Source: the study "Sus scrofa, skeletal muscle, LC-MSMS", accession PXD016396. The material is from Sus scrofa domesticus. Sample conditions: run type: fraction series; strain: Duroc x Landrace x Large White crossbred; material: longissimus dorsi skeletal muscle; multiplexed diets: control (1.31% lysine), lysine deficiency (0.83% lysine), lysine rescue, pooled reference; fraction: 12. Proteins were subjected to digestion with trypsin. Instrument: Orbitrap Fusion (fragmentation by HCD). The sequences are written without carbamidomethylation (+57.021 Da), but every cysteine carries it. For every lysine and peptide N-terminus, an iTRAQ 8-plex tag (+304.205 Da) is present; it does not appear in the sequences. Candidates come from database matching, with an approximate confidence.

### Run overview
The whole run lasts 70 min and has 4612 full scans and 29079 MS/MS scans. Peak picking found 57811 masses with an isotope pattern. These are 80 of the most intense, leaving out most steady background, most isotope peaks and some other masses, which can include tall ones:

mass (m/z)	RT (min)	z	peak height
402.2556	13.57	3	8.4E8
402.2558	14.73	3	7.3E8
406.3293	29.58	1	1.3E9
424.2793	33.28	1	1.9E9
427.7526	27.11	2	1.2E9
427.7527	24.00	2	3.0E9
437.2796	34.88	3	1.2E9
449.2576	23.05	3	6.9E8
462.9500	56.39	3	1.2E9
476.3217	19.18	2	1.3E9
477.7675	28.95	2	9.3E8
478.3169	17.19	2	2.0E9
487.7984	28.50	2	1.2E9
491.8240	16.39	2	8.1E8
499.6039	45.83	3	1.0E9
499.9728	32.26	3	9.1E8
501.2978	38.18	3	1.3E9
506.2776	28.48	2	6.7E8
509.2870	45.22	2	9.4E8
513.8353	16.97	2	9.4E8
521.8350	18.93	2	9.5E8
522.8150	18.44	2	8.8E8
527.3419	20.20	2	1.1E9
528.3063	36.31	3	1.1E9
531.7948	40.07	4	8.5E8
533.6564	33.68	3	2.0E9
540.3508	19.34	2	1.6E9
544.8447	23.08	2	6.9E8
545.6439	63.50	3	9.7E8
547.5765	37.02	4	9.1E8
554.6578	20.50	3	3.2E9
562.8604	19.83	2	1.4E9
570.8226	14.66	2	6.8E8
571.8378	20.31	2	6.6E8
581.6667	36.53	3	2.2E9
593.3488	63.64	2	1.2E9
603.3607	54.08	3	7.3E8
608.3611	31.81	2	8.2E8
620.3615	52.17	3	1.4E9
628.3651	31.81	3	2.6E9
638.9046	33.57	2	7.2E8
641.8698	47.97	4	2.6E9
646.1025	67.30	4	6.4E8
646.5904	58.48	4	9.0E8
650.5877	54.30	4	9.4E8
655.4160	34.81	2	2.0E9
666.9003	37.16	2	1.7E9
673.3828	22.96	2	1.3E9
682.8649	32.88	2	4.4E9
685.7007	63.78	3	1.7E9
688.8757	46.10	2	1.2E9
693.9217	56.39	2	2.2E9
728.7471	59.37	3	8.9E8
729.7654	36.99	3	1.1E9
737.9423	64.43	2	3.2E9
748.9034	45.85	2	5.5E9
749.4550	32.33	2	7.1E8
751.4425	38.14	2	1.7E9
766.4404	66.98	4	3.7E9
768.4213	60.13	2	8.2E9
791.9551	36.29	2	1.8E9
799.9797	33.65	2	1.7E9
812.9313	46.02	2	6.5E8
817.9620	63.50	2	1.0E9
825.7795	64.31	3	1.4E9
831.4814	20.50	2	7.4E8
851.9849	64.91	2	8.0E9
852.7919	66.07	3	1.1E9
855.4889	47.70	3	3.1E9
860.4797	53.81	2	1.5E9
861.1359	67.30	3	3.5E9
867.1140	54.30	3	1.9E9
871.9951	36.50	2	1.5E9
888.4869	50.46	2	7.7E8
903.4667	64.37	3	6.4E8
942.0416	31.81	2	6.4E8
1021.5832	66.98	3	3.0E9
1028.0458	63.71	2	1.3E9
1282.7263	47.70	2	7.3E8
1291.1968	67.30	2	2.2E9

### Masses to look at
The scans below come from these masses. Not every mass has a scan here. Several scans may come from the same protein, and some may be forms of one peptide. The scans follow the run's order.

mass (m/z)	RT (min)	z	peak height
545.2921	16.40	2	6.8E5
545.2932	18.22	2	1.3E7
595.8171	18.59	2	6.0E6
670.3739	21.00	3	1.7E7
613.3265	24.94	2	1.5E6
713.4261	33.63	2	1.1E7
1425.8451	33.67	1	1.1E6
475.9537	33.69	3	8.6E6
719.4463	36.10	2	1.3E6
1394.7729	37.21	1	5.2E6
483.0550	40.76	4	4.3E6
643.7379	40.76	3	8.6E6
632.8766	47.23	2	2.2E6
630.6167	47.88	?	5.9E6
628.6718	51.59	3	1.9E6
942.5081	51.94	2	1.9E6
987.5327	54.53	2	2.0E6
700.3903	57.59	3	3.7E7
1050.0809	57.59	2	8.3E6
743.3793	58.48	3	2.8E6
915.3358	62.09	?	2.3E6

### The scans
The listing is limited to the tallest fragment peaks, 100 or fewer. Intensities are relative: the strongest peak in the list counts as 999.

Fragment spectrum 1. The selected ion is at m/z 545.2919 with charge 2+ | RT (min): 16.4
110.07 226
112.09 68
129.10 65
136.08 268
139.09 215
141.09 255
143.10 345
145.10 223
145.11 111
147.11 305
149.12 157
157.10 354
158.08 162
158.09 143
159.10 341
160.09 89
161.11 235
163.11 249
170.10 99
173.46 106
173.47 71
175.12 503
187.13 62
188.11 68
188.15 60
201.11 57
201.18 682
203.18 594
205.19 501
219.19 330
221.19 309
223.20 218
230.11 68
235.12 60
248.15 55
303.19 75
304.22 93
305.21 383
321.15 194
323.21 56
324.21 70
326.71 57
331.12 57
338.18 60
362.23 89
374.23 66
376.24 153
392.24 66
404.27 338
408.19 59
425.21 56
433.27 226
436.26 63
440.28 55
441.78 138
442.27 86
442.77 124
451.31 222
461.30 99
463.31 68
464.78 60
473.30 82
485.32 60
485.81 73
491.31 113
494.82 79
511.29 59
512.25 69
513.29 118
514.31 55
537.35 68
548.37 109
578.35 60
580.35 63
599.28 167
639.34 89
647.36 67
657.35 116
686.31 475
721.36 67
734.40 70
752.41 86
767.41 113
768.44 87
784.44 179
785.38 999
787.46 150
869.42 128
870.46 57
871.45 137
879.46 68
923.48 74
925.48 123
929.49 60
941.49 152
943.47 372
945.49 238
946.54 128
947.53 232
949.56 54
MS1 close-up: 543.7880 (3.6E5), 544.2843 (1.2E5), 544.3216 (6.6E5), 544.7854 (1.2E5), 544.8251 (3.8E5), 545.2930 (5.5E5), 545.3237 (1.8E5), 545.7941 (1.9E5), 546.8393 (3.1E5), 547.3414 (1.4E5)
Assignment: VSSSSYR - 0.99
Protein: Vimentin (VIM, P02543)
Assignments: imm R-NH3 (112.09) | imm Y (136.08) | y1-NH3 (158.09) | y1 (175.12) | y2-NH3 (321.15) | y2 (338.18) | b1 (404.27) | y3-NH3 (408.19) | y3 (425.21) | a2 (463.31) | b2-H2O (473.30) | b2 (491.31) | y4 (512.25) | b3 (578.35) | y5 (599.28) | b4-H2O (647.36) | y6 (686.31) | b5-H2O (734.40) | b5 (752.41)

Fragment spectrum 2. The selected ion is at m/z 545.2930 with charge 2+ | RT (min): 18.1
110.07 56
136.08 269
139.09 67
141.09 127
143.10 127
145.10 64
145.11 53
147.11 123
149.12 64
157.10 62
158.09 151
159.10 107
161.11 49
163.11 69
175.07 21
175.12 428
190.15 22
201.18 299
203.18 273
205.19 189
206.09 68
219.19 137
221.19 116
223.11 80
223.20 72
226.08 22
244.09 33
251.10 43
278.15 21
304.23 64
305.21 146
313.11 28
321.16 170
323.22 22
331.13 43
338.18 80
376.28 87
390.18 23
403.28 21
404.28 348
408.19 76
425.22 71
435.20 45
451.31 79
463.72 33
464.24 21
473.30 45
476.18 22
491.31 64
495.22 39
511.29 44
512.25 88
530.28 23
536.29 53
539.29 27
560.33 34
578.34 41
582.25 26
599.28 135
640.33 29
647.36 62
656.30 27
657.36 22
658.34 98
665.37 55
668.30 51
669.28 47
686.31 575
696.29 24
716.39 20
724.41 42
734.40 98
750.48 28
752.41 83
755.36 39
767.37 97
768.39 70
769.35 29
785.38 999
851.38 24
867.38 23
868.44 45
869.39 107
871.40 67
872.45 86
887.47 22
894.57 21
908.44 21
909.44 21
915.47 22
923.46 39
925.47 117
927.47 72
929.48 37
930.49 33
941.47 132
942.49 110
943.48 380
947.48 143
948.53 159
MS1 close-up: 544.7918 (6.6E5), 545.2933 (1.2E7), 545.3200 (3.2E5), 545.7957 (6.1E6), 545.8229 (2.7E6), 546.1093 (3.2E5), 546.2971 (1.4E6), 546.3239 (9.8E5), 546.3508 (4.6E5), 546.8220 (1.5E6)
Same precursor as scan 1, but 2 min later. Recurring here: scan 1's b3, b5, y1, y2, y3, y4, y5 and y6.
Assignment: VSSSSYR - 0.99
Protein: Vimentin (VIM, P02543)
Assignments: imm Y (136.08) | y1-NH3 (158.09) | y1 (175.12) | y2-NH3 (321.16) | y2 (338.18) | a1 (376.28) | b1 (404.28) | y3-NH3 (408.19) | y3 (425.22) | b2-H2O (473.30) | b2 (491.31) | y4-NH3 (495.22) | y4 (512.25) | prec-H2O++ (536.29) | b3-H2O (560.33) | b3 (578.34) | y5-NH3 (582.25) | y5 (599.28) | b4-H2O (647.36) | b4 (665.37) | y6-H2O (668.30) | y6-NH3 (669.28) | y6 (686.31) | a5 (724.41) | b5-H2O (734.40) | b5 (752.41) | a6 (887.47) | b6 (915.47)

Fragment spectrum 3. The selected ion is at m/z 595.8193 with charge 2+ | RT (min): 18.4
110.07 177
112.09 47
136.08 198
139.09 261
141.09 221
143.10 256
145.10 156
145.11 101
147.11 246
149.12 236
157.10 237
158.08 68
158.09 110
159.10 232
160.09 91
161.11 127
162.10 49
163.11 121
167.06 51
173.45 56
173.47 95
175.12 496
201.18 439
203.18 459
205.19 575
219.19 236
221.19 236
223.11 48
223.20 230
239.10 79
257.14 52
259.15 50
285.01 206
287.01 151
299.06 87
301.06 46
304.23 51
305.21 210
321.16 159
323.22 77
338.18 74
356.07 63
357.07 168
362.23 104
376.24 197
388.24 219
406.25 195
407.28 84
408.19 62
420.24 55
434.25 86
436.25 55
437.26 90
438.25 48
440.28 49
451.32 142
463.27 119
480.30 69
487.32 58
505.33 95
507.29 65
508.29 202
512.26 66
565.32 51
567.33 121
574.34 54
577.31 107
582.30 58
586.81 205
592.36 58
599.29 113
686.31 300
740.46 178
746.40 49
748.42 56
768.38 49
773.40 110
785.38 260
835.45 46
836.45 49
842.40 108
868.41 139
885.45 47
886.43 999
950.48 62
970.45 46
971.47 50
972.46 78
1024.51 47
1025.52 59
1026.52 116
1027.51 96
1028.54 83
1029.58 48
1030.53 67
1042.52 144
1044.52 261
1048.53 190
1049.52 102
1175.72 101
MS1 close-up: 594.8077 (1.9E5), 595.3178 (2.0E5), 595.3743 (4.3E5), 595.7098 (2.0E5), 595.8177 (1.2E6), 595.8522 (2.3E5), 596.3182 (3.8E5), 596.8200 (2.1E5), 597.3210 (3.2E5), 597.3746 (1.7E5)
Against scan 2, this peptide measures about 101.05 Da heavier. Recurring here: that scan's y1, y2, y4, y5 and y6. Shifted by that mass: that scan's b1 to 505.33 (b2 here), b2 to 592.36 (b3 here).
Assignment: TVSSSSYR - 0.99
Protein: Vimentin (VIM, P02543)
Assignments: imm R-NH3 (112.09) | imm Y (136.08) | y1-NH3 (158.09) | y1 (175.12) | y2-NH3 (321.16) | y2 (338.18) | b1 (406.25) | y3-NH3 (408.19) | b2-H2O (487.32) | b2 (505.33) | y4 (512.26) | prec-H2O++ (586.81) | b3 (592.36) | y5 (599.29) | y6 (686.31) | b5-H2O (748.42) | y7 (785.38) | b6-H2O (835.45) | b6-H2O iso1 (836.45)

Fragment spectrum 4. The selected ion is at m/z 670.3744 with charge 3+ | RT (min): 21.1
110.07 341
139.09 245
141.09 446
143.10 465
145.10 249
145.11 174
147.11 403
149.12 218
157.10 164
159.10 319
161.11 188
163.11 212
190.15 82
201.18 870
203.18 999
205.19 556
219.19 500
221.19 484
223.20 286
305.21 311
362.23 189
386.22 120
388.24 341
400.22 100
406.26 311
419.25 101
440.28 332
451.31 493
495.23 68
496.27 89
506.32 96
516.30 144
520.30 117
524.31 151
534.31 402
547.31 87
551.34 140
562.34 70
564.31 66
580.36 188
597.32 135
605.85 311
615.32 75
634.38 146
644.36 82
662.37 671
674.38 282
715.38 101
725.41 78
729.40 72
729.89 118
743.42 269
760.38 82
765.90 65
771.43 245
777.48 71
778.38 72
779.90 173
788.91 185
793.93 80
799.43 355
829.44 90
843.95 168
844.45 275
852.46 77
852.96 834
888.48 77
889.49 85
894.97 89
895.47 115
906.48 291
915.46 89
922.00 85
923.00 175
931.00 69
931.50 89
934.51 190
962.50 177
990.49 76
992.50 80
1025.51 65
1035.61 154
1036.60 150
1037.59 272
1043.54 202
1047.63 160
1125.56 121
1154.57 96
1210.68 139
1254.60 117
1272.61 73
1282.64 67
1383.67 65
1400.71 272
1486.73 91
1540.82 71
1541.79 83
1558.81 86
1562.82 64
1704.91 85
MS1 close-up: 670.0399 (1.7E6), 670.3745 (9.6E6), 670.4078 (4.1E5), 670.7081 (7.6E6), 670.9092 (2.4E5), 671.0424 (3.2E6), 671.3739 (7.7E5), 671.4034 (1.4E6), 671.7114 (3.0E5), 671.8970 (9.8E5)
Assignment: unassigned

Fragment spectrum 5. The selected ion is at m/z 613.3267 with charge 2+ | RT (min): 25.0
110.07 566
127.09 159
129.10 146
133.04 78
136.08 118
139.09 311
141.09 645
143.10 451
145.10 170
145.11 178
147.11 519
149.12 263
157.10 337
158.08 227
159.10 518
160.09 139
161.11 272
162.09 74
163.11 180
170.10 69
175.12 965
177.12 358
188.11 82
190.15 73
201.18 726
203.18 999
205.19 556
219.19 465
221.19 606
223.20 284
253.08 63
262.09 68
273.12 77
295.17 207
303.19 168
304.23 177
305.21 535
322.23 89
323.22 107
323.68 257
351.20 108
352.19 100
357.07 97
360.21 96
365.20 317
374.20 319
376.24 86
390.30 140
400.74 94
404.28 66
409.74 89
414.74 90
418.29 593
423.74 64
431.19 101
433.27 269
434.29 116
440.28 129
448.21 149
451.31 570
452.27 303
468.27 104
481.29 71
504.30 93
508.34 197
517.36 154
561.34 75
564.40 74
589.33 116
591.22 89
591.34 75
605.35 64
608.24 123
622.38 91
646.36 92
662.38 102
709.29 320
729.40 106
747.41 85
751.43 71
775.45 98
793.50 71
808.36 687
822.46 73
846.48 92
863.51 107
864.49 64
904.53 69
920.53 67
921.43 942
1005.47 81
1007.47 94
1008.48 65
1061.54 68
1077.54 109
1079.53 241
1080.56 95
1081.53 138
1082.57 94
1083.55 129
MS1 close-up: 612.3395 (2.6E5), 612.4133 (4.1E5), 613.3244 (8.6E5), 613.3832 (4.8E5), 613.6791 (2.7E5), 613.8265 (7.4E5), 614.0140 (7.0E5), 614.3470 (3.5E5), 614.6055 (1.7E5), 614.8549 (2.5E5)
Assignment: IVTCGTDR - 0.98
Protein: Actin related protein 2/3 complex subunit 1B (A0A8D1JF65)
Assignments: imm C(cam) (133.04) | y1 (175.12) | y2-NH3 (273.12) | b1 (418.29) | y4-NH3 (431.19) | y4 (448.21) | b2 (517.36) | y5-NH3 (591.22) | y5 (608.24) | y6 (709.29) | y7 (808.36)

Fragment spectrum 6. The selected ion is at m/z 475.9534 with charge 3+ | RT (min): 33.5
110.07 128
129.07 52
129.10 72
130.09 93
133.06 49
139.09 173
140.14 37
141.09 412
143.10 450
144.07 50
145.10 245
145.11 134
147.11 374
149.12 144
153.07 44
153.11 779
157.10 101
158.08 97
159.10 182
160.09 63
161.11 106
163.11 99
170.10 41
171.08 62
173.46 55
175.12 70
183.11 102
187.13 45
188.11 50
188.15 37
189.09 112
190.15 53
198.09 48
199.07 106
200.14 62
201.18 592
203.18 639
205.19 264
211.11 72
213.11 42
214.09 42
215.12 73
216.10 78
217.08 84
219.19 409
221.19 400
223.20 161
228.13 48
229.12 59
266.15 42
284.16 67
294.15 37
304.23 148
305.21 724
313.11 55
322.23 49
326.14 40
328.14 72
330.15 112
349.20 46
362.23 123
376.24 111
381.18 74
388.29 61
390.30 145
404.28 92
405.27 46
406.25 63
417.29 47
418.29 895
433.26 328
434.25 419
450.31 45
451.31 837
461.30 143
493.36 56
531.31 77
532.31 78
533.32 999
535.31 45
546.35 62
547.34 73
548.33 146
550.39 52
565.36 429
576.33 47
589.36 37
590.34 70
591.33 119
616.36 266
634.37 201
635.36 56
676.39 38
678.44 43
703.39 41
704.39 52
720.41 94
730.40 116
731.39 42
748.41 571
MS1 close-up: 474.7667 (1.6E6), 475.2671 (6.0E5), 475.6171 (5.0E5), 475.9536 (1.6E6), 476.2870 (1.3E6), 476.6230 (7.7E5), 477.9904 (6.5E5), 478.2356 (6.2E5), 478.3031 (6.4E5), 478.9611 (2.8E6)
Assignment: IDTNLNK - 0.98
Protein: Succinate dehydrogenase [ubiquinone] iron-sulfur subunit, mitochondrial (A0A8D0W630)
Assignments: intact tag (305.21) | a1 (390.30) | b1 (418.29) | y1 (451.31) | b2 (533.32) | y2-NH3 (548.33) | y2 (565.36) | b3-H2O (616.36) | b3 (634.37) | y3 (678.44) | a4 (720.41) | b4-H2O (730.40) | b4 (748.41)

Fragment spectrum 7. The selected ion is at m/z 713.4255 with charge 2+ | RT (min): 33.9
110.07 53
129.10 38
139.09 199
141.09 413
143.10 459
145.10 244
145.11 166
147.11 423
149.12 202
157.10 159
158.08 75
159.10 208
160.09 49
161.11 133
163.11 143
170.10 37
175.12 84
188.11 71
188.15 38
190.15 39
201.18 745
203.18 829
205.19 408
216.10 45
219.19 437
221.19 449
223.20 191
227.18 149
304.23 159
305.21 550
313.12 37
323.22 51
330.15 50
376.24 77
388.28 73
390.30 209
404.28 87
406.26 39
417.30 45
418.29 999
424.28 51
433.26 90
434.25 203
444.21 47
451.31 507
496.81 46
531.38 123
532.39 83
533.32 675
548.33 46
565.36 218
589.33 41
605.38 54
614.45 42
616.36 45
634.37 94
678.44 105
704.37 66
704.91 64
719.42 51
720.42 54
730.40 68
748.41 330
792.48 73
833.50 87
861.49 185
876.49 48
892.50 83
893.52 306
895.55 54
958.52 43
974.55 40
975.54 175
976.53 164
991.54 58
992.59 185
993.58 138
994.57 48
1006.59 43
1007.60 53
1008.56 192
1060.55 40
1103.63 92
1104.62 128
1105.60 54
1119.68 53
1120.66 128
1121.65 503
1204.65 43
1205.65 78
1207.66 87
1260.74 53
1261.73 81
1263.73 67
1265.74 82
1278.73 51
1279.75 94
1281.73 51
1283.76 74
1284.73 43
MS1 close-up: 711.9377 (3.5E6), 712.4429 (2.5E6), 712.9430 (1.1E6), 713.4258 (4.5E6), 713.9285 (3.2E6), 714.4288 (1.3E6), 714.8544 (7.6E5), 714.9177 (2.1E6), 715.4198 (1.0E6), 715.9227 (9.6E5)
The same neutral mass as scan 6, in a different charge state and at about the same time. The peaks in common include scan 6's b1, b2, b3, b4, y1, y2 and y3.
Assignment: IDTNLNK - 0.99
Protein: Succinate dehydrogenase [ubiquinone] iron-sulfur subunit, mitochondrial (A0A8D0W630)
Assignments: a1 (390.30) | b1 (418.29) | y1 (451.31) | b2 (533.32) | y2-NH3 (548.33) | y2 (565.36) | b3-H2O (616.36) | b3 (634.37) | y3 (678.44) | prec-NH3++ (704.91) | b4-H2O (730.40) | b4 (748.41) | y4 (792.48) | a5 (833.50) | b5 (861.49) | y5 (893.52) | b6-NH3 (958.52) | b6 (975.54) | y6-NH3 (991.54) | y6 (1008.56)

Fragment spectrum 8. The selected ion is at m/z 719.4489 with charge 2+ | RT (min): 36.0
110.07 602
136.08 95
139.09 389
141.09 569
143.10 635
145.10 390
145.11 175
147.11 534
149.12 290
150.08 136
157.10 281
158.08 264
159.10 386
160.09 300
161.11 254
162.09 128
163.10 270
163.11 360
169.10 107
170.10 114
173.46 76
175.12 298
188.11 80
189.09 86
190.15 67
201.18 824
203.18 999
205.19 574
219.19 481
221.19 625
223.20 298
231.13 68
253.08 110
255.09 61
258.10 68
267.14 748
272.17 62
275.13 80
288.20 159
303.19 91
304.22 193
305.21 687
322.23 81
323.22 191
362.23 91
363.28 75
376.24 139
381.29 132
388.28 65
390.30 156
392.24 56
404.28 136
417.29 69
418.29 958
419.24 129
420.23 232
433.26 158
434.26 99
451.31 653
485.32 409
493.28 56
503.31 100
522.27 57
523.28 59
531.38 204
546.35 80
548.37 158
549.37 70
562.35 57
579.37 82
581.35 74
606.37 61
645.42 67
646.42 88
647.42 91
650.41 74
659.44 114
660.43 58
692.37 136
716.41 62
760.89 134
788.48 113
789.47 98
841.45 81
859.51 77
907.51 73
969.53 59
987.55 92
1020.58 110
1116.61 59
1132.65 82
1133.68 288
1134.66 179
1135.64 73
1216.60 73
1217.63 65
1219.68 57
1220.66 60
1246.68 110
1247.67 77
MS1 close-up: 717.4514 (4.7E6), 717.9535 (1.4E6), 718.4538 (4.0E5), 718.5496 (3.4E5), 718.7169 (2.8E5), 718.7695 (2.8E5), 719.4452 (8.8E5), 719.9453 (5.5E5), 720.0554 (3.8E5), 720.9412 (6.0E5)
Assignment: LIQEAQK - 0.90
Protein: Phosphoethanolamine/phosphocholine phosphatase (A0A8D1TQQ3)
Assignments: intact tag (305.21) | a1 (390.30) | b1 (418.29) | y1 (451.31) | b2 (531.38) | y2-NH3 (562.35) | y2 (579.37) | y3 (650.41) | b3 (659.44) | b4 (788.48) | b5 (859.51) | y5 (907.51) | b6 (987.55) | y6 (1020.58)

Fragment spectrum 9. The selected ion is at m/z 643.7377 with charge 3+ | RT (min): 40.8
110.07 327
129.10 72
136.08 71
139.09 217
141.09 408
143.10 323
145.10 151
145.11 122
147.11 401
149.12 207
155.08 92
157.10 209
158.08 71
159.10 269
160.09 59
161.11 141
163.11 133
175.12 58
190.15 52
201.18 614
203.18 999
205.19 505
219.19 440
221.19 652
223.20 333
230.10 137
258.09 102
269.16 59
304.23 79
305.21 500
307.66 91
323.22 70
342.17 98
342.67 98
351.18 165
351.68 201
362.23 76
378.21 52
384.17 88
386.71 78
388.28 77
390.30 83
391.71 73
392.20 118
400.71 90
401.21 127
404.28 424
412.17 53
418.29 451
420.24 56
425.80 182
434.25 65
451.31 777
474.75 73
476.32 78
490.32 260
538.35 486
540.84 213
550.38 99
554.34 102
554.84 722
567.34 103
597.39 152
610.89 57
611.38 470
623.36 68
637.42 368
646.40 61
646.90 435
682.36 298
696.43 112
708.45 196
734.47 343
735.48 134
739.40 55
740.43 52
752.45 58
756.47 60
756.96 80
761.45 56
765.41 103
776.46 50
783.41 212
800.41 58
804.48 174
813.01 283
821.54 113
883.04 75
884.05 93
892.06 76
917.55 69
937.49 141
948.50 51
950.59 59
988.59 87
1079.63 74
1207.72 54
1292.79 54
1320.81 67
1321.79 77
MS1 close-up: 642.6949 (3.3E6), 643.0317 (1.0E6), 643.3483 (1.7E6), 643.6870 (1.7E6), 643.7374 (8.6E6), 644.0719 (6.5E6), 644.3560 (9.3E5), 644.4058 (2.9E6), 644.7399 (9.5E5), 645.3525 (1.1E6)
Assignment: LKEELAVSK - 0.99
Protein: B-cell receptor-associated protein (A0A480VNC1)
Assignments: a1 (390.30) | b1 (418.29) | b2++ (425.80) | y1 (451.31) | b3++ (490.32) | y2 (538.35) | b4++ (554.84) | b5++ (611.38) | y3 (637.42) | b6++ (646.90) | b7++ (696.43) | y4 (708.45) | y8++ (756.47) | y5 (821.54) | y7 (1079.63) | b6 (1292.79)

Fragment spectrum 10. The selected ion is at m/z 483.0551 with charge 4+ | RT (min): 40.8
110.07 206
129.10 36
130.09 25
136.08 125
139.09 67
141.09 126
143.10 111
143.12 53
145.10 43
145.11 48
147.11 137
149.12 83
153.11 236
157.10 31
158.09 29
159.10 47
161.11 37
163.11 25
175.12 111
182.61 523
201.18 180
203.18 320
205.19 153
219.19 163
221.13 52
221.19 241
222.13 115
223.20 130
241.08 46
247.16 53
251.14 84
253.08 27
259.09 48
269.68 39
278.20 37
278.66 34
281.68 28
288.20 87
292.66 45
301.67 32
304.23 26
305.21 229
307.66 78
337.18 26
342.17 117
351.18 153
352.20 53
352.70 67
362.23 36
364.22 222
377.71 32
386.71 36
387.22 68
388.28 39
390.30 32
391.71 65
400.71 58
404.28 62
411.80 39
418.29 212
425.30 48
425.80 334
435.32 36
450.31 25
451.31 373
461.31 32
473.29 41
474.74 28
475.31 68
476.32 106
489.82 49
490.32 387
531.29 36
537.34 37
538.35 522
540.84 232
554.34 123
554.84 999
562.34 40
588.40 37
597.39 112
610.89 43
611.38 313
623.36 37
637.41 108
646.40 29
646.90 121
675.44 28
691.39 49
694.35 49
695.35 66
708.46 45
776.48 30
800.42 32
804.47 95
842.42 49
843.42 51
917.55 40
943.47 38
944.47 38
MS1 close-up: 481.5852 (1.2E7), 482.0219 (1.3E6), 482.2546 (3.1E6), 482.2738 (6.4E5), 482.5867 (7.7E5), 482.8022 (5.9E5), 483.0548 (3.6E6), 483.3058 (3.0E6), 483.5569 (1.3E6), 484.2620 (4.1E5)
The same neutral mass as scan 9, in a different charge state and at about the same time. The peaks in common include scan 9's b2++, b3++, b4++, b5++, b6++, y1, y2 and y3.
Assignment: LKEELAVSK - 0.99
Protein: B-cell receptor-associated protein (A0A480VNC1)
Assignments: y2++ (269.68) | a1 (390.30) | b1 (418.29) | b2++ (425.80) | y1 (451.31) | b3++ (490.32) | y2 (538.35) | b4++ (554.84) | b5++ (611.38) | y3 (637.41) | b6++ (646.90) | int(KEE) (691.39) | int(KEEL) (804.47)

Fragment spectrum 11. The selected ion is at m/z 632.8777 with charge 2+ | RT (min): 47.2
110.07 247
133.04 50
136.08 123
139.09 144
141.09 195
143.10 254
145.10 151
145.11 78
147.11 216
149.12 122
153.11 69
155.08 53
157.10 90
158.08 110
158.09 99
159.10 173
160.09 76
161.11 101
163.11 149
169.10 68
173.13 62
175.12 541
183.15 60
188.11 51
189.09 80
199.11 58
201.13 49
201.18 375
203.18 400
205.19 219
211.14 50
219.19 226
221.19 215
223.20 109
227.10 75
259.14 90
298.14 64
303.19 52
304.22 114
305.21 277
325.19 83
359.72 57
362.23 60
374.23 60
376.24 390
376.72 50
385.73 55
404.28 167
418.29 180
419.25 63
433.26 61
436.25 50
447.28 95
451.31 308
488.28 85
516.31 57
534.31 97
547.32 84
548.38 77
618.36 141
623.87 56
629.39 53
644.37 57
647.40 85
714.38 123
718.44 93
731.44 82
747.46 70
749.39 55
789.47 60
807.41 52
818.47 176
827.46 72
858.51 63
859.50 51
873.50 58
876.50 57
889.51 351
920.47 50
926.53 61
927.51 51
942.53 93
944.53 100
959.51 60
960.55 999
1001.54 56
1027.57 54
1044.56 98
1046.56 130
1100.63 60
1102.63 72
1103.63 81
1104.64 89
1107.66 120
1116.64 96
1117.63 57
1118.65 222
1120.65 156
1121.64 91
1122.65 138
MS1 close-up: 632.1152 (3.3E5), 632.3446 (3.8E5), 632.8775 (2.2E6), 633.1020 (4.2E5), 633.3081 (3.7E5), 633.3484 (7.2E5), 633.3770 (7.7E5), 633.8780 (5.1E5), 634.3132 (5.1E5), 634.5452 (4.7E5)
Assignment: AASLAASLTR - 0.99
Protein: Sad1 and UNC84 domain containing 2 (SUN2, A0A0B8RT38)
Assignments: y1-NH3 (158.09) | y1 (175.12) | y2-NH3 (259.14) | b1 (376.24) | y9-H2O++ (436.25) | b2 (447.28) | b3-H2O (516.31) | b3 (534.31) | y5 (547.32) | y6 (618.36) | prec-H2O++ (623.87) | b4-H2O (629.39) | b4 (647.40) | b5 (718.44) | y7 (731.44) | b6 (789.47) | y8 (818.47) | b7-H2O (858.51) | b7 (876.50) | y9 (889.51)

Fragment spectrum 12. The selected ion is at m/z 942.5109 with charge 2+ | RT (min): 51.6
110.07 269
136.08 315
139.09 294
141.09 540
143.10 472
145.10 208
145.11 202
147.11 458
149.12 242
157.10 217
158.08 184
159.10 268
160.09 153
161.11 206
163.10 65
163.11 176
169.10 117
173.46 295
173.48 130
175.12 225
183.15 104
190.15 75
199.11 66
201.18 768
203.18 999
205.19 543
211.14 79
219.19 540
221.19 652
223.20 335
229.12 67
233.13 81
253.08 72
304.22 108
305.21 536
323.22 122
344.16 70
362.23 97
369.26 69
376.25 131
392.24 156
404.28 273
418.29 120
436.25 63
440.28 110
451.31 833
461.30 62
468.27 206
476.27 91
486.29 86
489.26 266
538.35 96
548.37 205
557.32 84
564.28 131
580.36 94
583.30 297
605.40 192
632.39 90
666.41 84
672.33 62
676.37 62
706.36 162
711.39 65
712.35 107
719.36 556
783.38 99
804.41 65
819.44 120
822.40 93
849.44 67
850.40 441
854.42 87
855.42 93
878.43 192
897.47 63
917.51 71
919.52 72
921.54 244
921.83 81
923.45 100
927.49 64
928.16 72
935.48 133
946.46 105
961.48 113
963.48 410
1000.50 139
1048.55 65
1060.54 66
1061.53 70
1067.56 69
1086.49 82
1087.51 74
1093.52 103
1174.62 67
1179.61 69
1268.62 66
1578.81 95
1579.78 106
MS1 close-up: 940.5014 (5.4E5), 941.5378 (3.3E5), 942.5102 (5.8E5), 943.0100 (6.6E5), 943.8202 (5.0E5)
Assignment: GNQDMLPIMEK - 0.99
Protein: Serpin domain-containing protein (A0A8D1YTQ7)
Assignments: b1 (362.23) | y1 (451.31) | b2 (476.27) | y2 (580.36) | y3 (711.39) | b4 (719.36) | a5 (822.40) | b5 (850.40) | y5 (921.54) | a6 (935.48) | b6-NH3 (946.46) | b6 (963.48) | b7 (1060.54)

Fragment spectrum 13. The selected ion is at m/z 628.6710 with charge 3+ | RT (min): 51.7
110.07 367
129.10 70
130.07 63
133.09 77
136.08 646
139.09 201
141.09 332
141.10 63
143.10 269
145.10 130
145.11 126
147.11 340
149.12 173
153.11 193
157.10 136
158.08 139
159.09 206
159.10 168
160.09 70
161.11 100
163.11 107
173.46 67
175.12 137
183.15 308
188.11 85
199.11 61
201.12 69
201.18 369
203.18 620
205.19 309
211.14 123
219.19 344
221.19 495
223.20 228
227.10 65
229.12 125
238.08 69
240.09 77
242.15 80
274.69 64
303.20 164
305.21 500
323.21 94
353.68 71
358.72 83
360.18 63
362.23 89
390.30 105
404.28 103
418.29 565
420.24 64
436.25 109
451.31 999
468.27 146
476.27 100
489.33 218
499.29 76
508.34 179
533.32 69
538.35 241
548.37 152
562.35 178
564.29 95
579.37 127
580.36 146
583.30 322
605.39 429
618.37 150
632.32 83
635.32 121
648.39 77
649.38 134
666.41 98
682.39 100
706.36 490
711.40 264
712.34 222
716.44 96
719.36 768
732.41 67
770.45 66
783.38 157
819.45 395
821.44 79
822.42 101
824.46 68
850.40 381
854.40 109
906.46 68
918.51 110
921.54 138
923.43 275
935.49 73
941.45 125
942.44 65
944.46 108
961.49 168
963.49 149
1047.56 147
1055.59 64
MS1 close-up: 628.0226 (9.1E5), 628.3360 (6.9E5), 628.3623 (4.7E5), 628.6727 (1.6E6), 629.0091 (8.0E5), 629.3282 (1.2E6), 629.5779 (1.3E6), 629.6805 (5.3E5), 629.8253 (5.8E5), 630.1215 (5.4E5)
Same neutral mass as scan 12, in a different charge state and at about the same time. Shared peaks include scan 12's b2, b4, b5, b6, y1, y2, y3 and y5.
Assignment: GNQDMLPIMEK - 0.99
Protein: Serpin domain-containing protein (A0A8D1YTQ7)
Assignments: b1 (362.23) | y1 (451.31) | b2 (476.27) | y2-H2O (562.35) | y2 (580.36) | y3 (711.40) | b4 (719.36) | b5 (850.40) | y5 (921.54) | a6 (935.49) | b6 (963.49)

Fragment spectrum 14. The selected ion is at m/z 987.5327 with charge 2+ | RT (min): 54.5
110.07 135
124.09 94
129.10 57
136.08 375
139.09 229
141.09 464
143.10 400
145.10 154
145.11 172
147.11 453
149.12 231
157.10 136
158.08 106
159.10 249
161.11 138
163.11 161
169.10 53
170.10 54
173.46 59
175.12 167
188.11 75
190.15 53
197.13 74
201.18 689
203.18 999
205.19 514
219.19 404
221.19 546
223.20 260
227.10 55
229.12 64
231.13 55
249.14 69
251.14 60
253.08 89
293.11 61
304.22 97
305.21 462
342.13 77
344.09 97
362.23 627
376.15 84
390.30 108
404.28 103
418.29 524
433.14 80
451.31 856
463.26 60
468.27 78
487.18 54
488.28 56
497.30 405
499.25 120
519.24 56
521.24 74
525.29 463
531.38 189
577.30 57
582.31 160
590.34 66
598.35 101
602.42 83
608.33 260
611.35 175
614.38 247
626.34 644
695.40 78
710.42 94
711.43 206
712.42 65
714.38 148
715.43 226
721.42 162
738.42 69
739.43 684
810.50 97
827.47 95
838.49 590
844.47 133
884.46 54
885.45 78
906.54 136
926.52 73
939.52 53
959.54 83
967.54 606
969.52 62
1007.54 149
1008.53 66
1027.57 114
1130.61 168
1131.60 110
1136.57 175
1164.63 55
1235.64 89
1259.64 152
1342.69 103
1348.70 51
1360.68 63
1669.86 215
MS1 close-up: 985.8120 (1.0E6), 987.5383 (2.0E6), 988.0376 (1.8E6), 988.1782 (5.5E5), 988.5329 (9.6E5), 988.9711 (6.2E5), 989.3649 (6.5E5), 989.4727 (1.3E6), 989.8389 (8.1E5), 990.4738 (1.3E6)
Assignment: GYTLVEYETYK - 0.99
Protein: RNA-binding protein 8A (RBM8A, I3LI59)
Assignments: imm Y (136.08) | b1 (362.23) | y1 (451.31) | a2 (497.30) | b2 (525.29) | a3 (598.35) | b3-H2O (608.33) | y2 (614.38) | b3 (626.34) | a4 (711.43) | y3 (715.43) | b4-H2O (721.42) | b4 (739.43) | a5 (810.50) | b5 (838.49) | y4 (844.47) | b6 (967.54) | y6 (1136.57) | y7 (1235.64) | b8 (1259.64) | b9-H2O (1342.69) | b9 (1360.68)

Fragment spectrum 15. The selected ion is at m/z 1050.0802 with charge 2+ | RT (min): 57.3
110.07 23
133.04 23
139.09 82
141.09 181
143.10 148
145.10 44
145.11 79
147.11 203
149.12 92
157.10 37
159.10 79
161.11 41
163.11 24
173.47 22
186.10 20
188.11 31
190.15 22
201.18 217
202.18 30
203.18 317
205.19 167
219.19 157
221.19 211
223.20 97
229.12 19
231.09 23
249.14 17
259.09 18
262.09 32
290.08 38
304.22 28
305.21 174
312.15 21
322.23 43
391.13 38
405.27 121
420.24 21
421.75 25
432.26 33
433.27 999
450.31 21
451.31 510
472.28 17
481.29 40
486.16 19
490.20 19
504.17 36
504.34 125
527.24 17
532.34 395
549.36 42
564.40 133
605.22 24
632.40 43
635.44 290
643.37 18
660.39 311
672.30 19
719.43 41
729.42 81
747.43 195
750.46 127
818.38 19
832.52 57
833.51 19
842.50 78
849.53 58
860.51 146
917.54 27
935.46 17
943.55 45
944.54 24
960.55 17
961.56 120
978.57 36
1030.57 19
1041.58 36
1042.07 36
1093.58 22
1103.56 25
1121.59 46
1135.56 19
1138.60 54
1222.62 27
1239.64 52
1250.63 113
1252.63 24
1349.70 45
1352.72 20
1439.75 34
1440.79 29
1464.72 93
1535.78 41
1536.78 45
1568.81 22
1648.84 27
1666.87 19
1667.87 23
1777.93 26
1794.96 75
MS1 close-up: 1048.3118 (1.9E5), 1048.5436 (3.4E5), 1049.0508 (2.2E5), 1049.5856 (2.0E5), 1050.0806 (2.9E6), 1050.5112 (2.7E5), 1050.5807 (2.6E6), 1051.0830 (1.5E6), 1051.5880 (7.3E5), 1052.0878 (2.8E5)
Assignment: QVQSLTCEVDALK - 0.99
Protein: Vimentin (VIM, P02543)
Assignments: imm C(cam) (133.04) | int(TC) (262.09) | int(CE) (290.08) | int(TCE) (391.13) | a1 (405.27) | b1 (433.27) | y1 (451.31) | int(TCEV) (490.20) | int(CEVD) (504.17) | a2 (504.34) | b2 (532.34) | y2 (564.40) | a3 (632.40) | y3 (635.44) | b3-NH3 (643.37) | b3 (660.39) | a4 (719.43) | b4-H2O (729.42) | b4 (747.43) | y4 (750.46) | a5 (832.52) | b5-H2O (842.50) | y5 (849.53) | b5 (860.51) | b6-H2O (943.55) | b6-NH3 (944.54) | y6-H2O (960.55) | b6 (961.56) | y6 (978.57) | a7 (1093.58) | b7 (1121.59) | y7 (1138.60) | y8-NH3 (1222.62) | y8 (1239.64) | b8 (1250.63) | b9 (1349.70) | y9 (1352.72) | y10 (1439.75) | b10 (1464.72) | b11 (1535.78) | b11 iso1 (1536.78) | b12 (1648.84) | y12 (1666.87) | y12 iso1 (1667.87)

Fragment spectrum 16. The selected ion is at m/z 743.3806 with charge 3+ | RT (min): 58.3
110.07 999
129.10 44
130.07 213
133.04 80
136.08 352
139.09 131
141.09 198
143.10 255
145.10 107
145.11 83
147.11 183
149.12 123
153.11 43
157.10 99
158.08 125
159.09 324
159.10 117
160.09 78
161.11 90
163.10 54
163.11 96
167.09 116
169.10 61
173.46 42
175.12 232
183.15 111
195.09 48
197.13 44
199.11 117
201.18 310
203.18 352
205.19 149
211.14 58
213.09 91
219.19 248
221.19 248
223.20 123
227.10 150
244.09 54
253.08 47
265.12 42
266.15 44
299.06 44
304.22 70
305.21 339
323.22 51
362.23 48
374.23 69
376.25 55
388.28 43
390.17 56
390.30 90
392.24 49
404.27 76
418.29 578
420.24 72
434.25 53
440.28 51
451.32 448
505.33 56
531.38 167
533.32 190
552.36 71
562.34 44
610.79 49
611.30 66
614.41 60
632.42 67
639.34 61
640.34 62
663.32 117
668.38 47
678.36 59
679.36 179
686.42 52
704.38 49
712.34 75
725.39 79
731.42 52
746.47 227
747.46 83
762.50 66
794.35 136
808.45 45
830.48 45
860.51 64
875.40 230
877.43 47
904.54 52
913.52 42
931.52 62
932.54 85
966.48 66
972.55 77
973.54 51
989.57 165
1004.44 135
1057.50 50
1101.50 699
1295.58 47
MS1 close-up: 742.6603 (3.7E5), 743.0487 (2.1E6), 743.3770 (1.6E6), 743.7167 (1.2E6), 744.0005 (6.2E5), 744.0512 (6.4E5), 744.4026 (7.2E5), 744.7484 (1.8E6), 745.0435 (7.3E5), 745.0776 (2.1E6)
Assignment: ILTNWGHPEYTCIYR picked at isotope +1 - 0.99
Protein: Sad1 and UNC84 domain containing 2 (SUN2, A0A0B8RT38)
Assignments: imm H (110.07) | imm C(cam) (133.04) | imm Y (136.08) | imm W (159.09) | y1 (175.12) | int(PEY) (390.17) | a1 (390.30) | b1 (418.29) | y3-NH3 (434.25) | b2 (531.38) | y9-H2O++ (610.79) | y4 (611.30) | b3-H2O (614.41) | b3 (632.42) | y5 (712.34) | b4 (746.47) | y6 (875.40) | b5 (932.54) | b6-NH3 (972.55) | b6 (989.57) | y7 (1004.44) | y8 (1101.50) | y10 (1295.58)

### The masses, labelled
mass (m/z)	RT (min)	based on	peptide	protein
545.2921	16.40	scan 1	VSSSSYR	VIM
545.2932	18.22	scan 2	VSSSSYR	VIM
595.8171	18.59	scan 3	TVSSSSYR	VIM
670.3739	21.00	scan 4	unassigned	-
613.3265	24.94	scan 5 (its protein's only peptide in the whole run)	IVTCGTDR	Actin related protein 2/3 complex subunit 1B (A0A8D1JF65) (rests on one peptide)
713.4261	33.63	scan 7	IDTNLNK	Succinate dehydrogenase [ubiquinone] iron-sulfur subunit, mitochondrial (A0A8D0W630)
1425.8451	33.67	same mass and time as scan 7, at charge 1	IDTNLNK	Succinate dehydrogenase [ubiquinone] iron-sulfur subunit, mitochondrial (A0A8D0W630)
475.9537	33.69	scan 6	IDTNLNK	Succinate dehydrogenase [ubiquinone] iron-sulfur subunit, mitochondrial (A0A8D0W630)
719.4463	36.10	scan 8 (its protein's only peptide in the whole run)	LIQEAQK	Phosphoethanolamine/phosphocholine phosphatase (A0A8D1TQQ3) (rests on one peptide)
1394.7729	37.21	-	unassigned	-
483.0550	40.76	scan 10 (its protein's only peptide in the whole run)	LKEELAVSK	B-cell receptor-associated protein (A0A480VNC1) (rests on one peptide)
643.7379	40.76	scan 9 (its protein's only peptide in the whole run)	LKEELAVSK	B-cell receptor-associated protein (A0A480VNC1) (rests on one peptide)
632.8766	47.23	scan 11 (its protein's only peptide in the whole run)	AASLAASLTR	SUN2 (rests on one peptide)
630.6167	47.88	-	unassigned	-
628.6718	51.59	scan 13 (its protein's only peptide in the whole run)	GNQDMLPIMEK	Serpin domain-containing protein (A0A8D1YTQ7) (rests on one peptide)
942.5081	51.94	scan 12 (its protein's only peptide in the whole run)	GNQDMLPIMEK	Serpin domain-containing protein (A0A8D1YTQ7) (rests on one peptide)
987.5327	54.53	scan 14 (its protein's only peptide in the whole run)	GYTLVEYETYK	RBM8A (rests on one peptide)
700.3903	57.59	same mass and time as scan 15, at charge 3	QVQSLTCEVDALK	VIM
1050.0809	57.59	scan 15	QVQSLTCEVDALK	VIM
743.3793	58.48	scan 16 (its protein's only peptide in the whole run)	ILTNWGHPEYTCIYR picked at isotope +1	SUN2 (rests on one peptide)
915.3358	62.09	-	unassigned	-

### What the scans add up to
- Scans 1, 2, 3 and 15: 3 peptides of Vimentin (VIM, P02543). These scans cover residues 5-12 and 322-334 of its 466 residues.
- Scans 11 and 16: 2 peptides of Sad1 and UNC84 domain containing 2 (SUN2, A0A0B8RT38). These scans cover residues 85-94 and 707-721 of its 730 residues.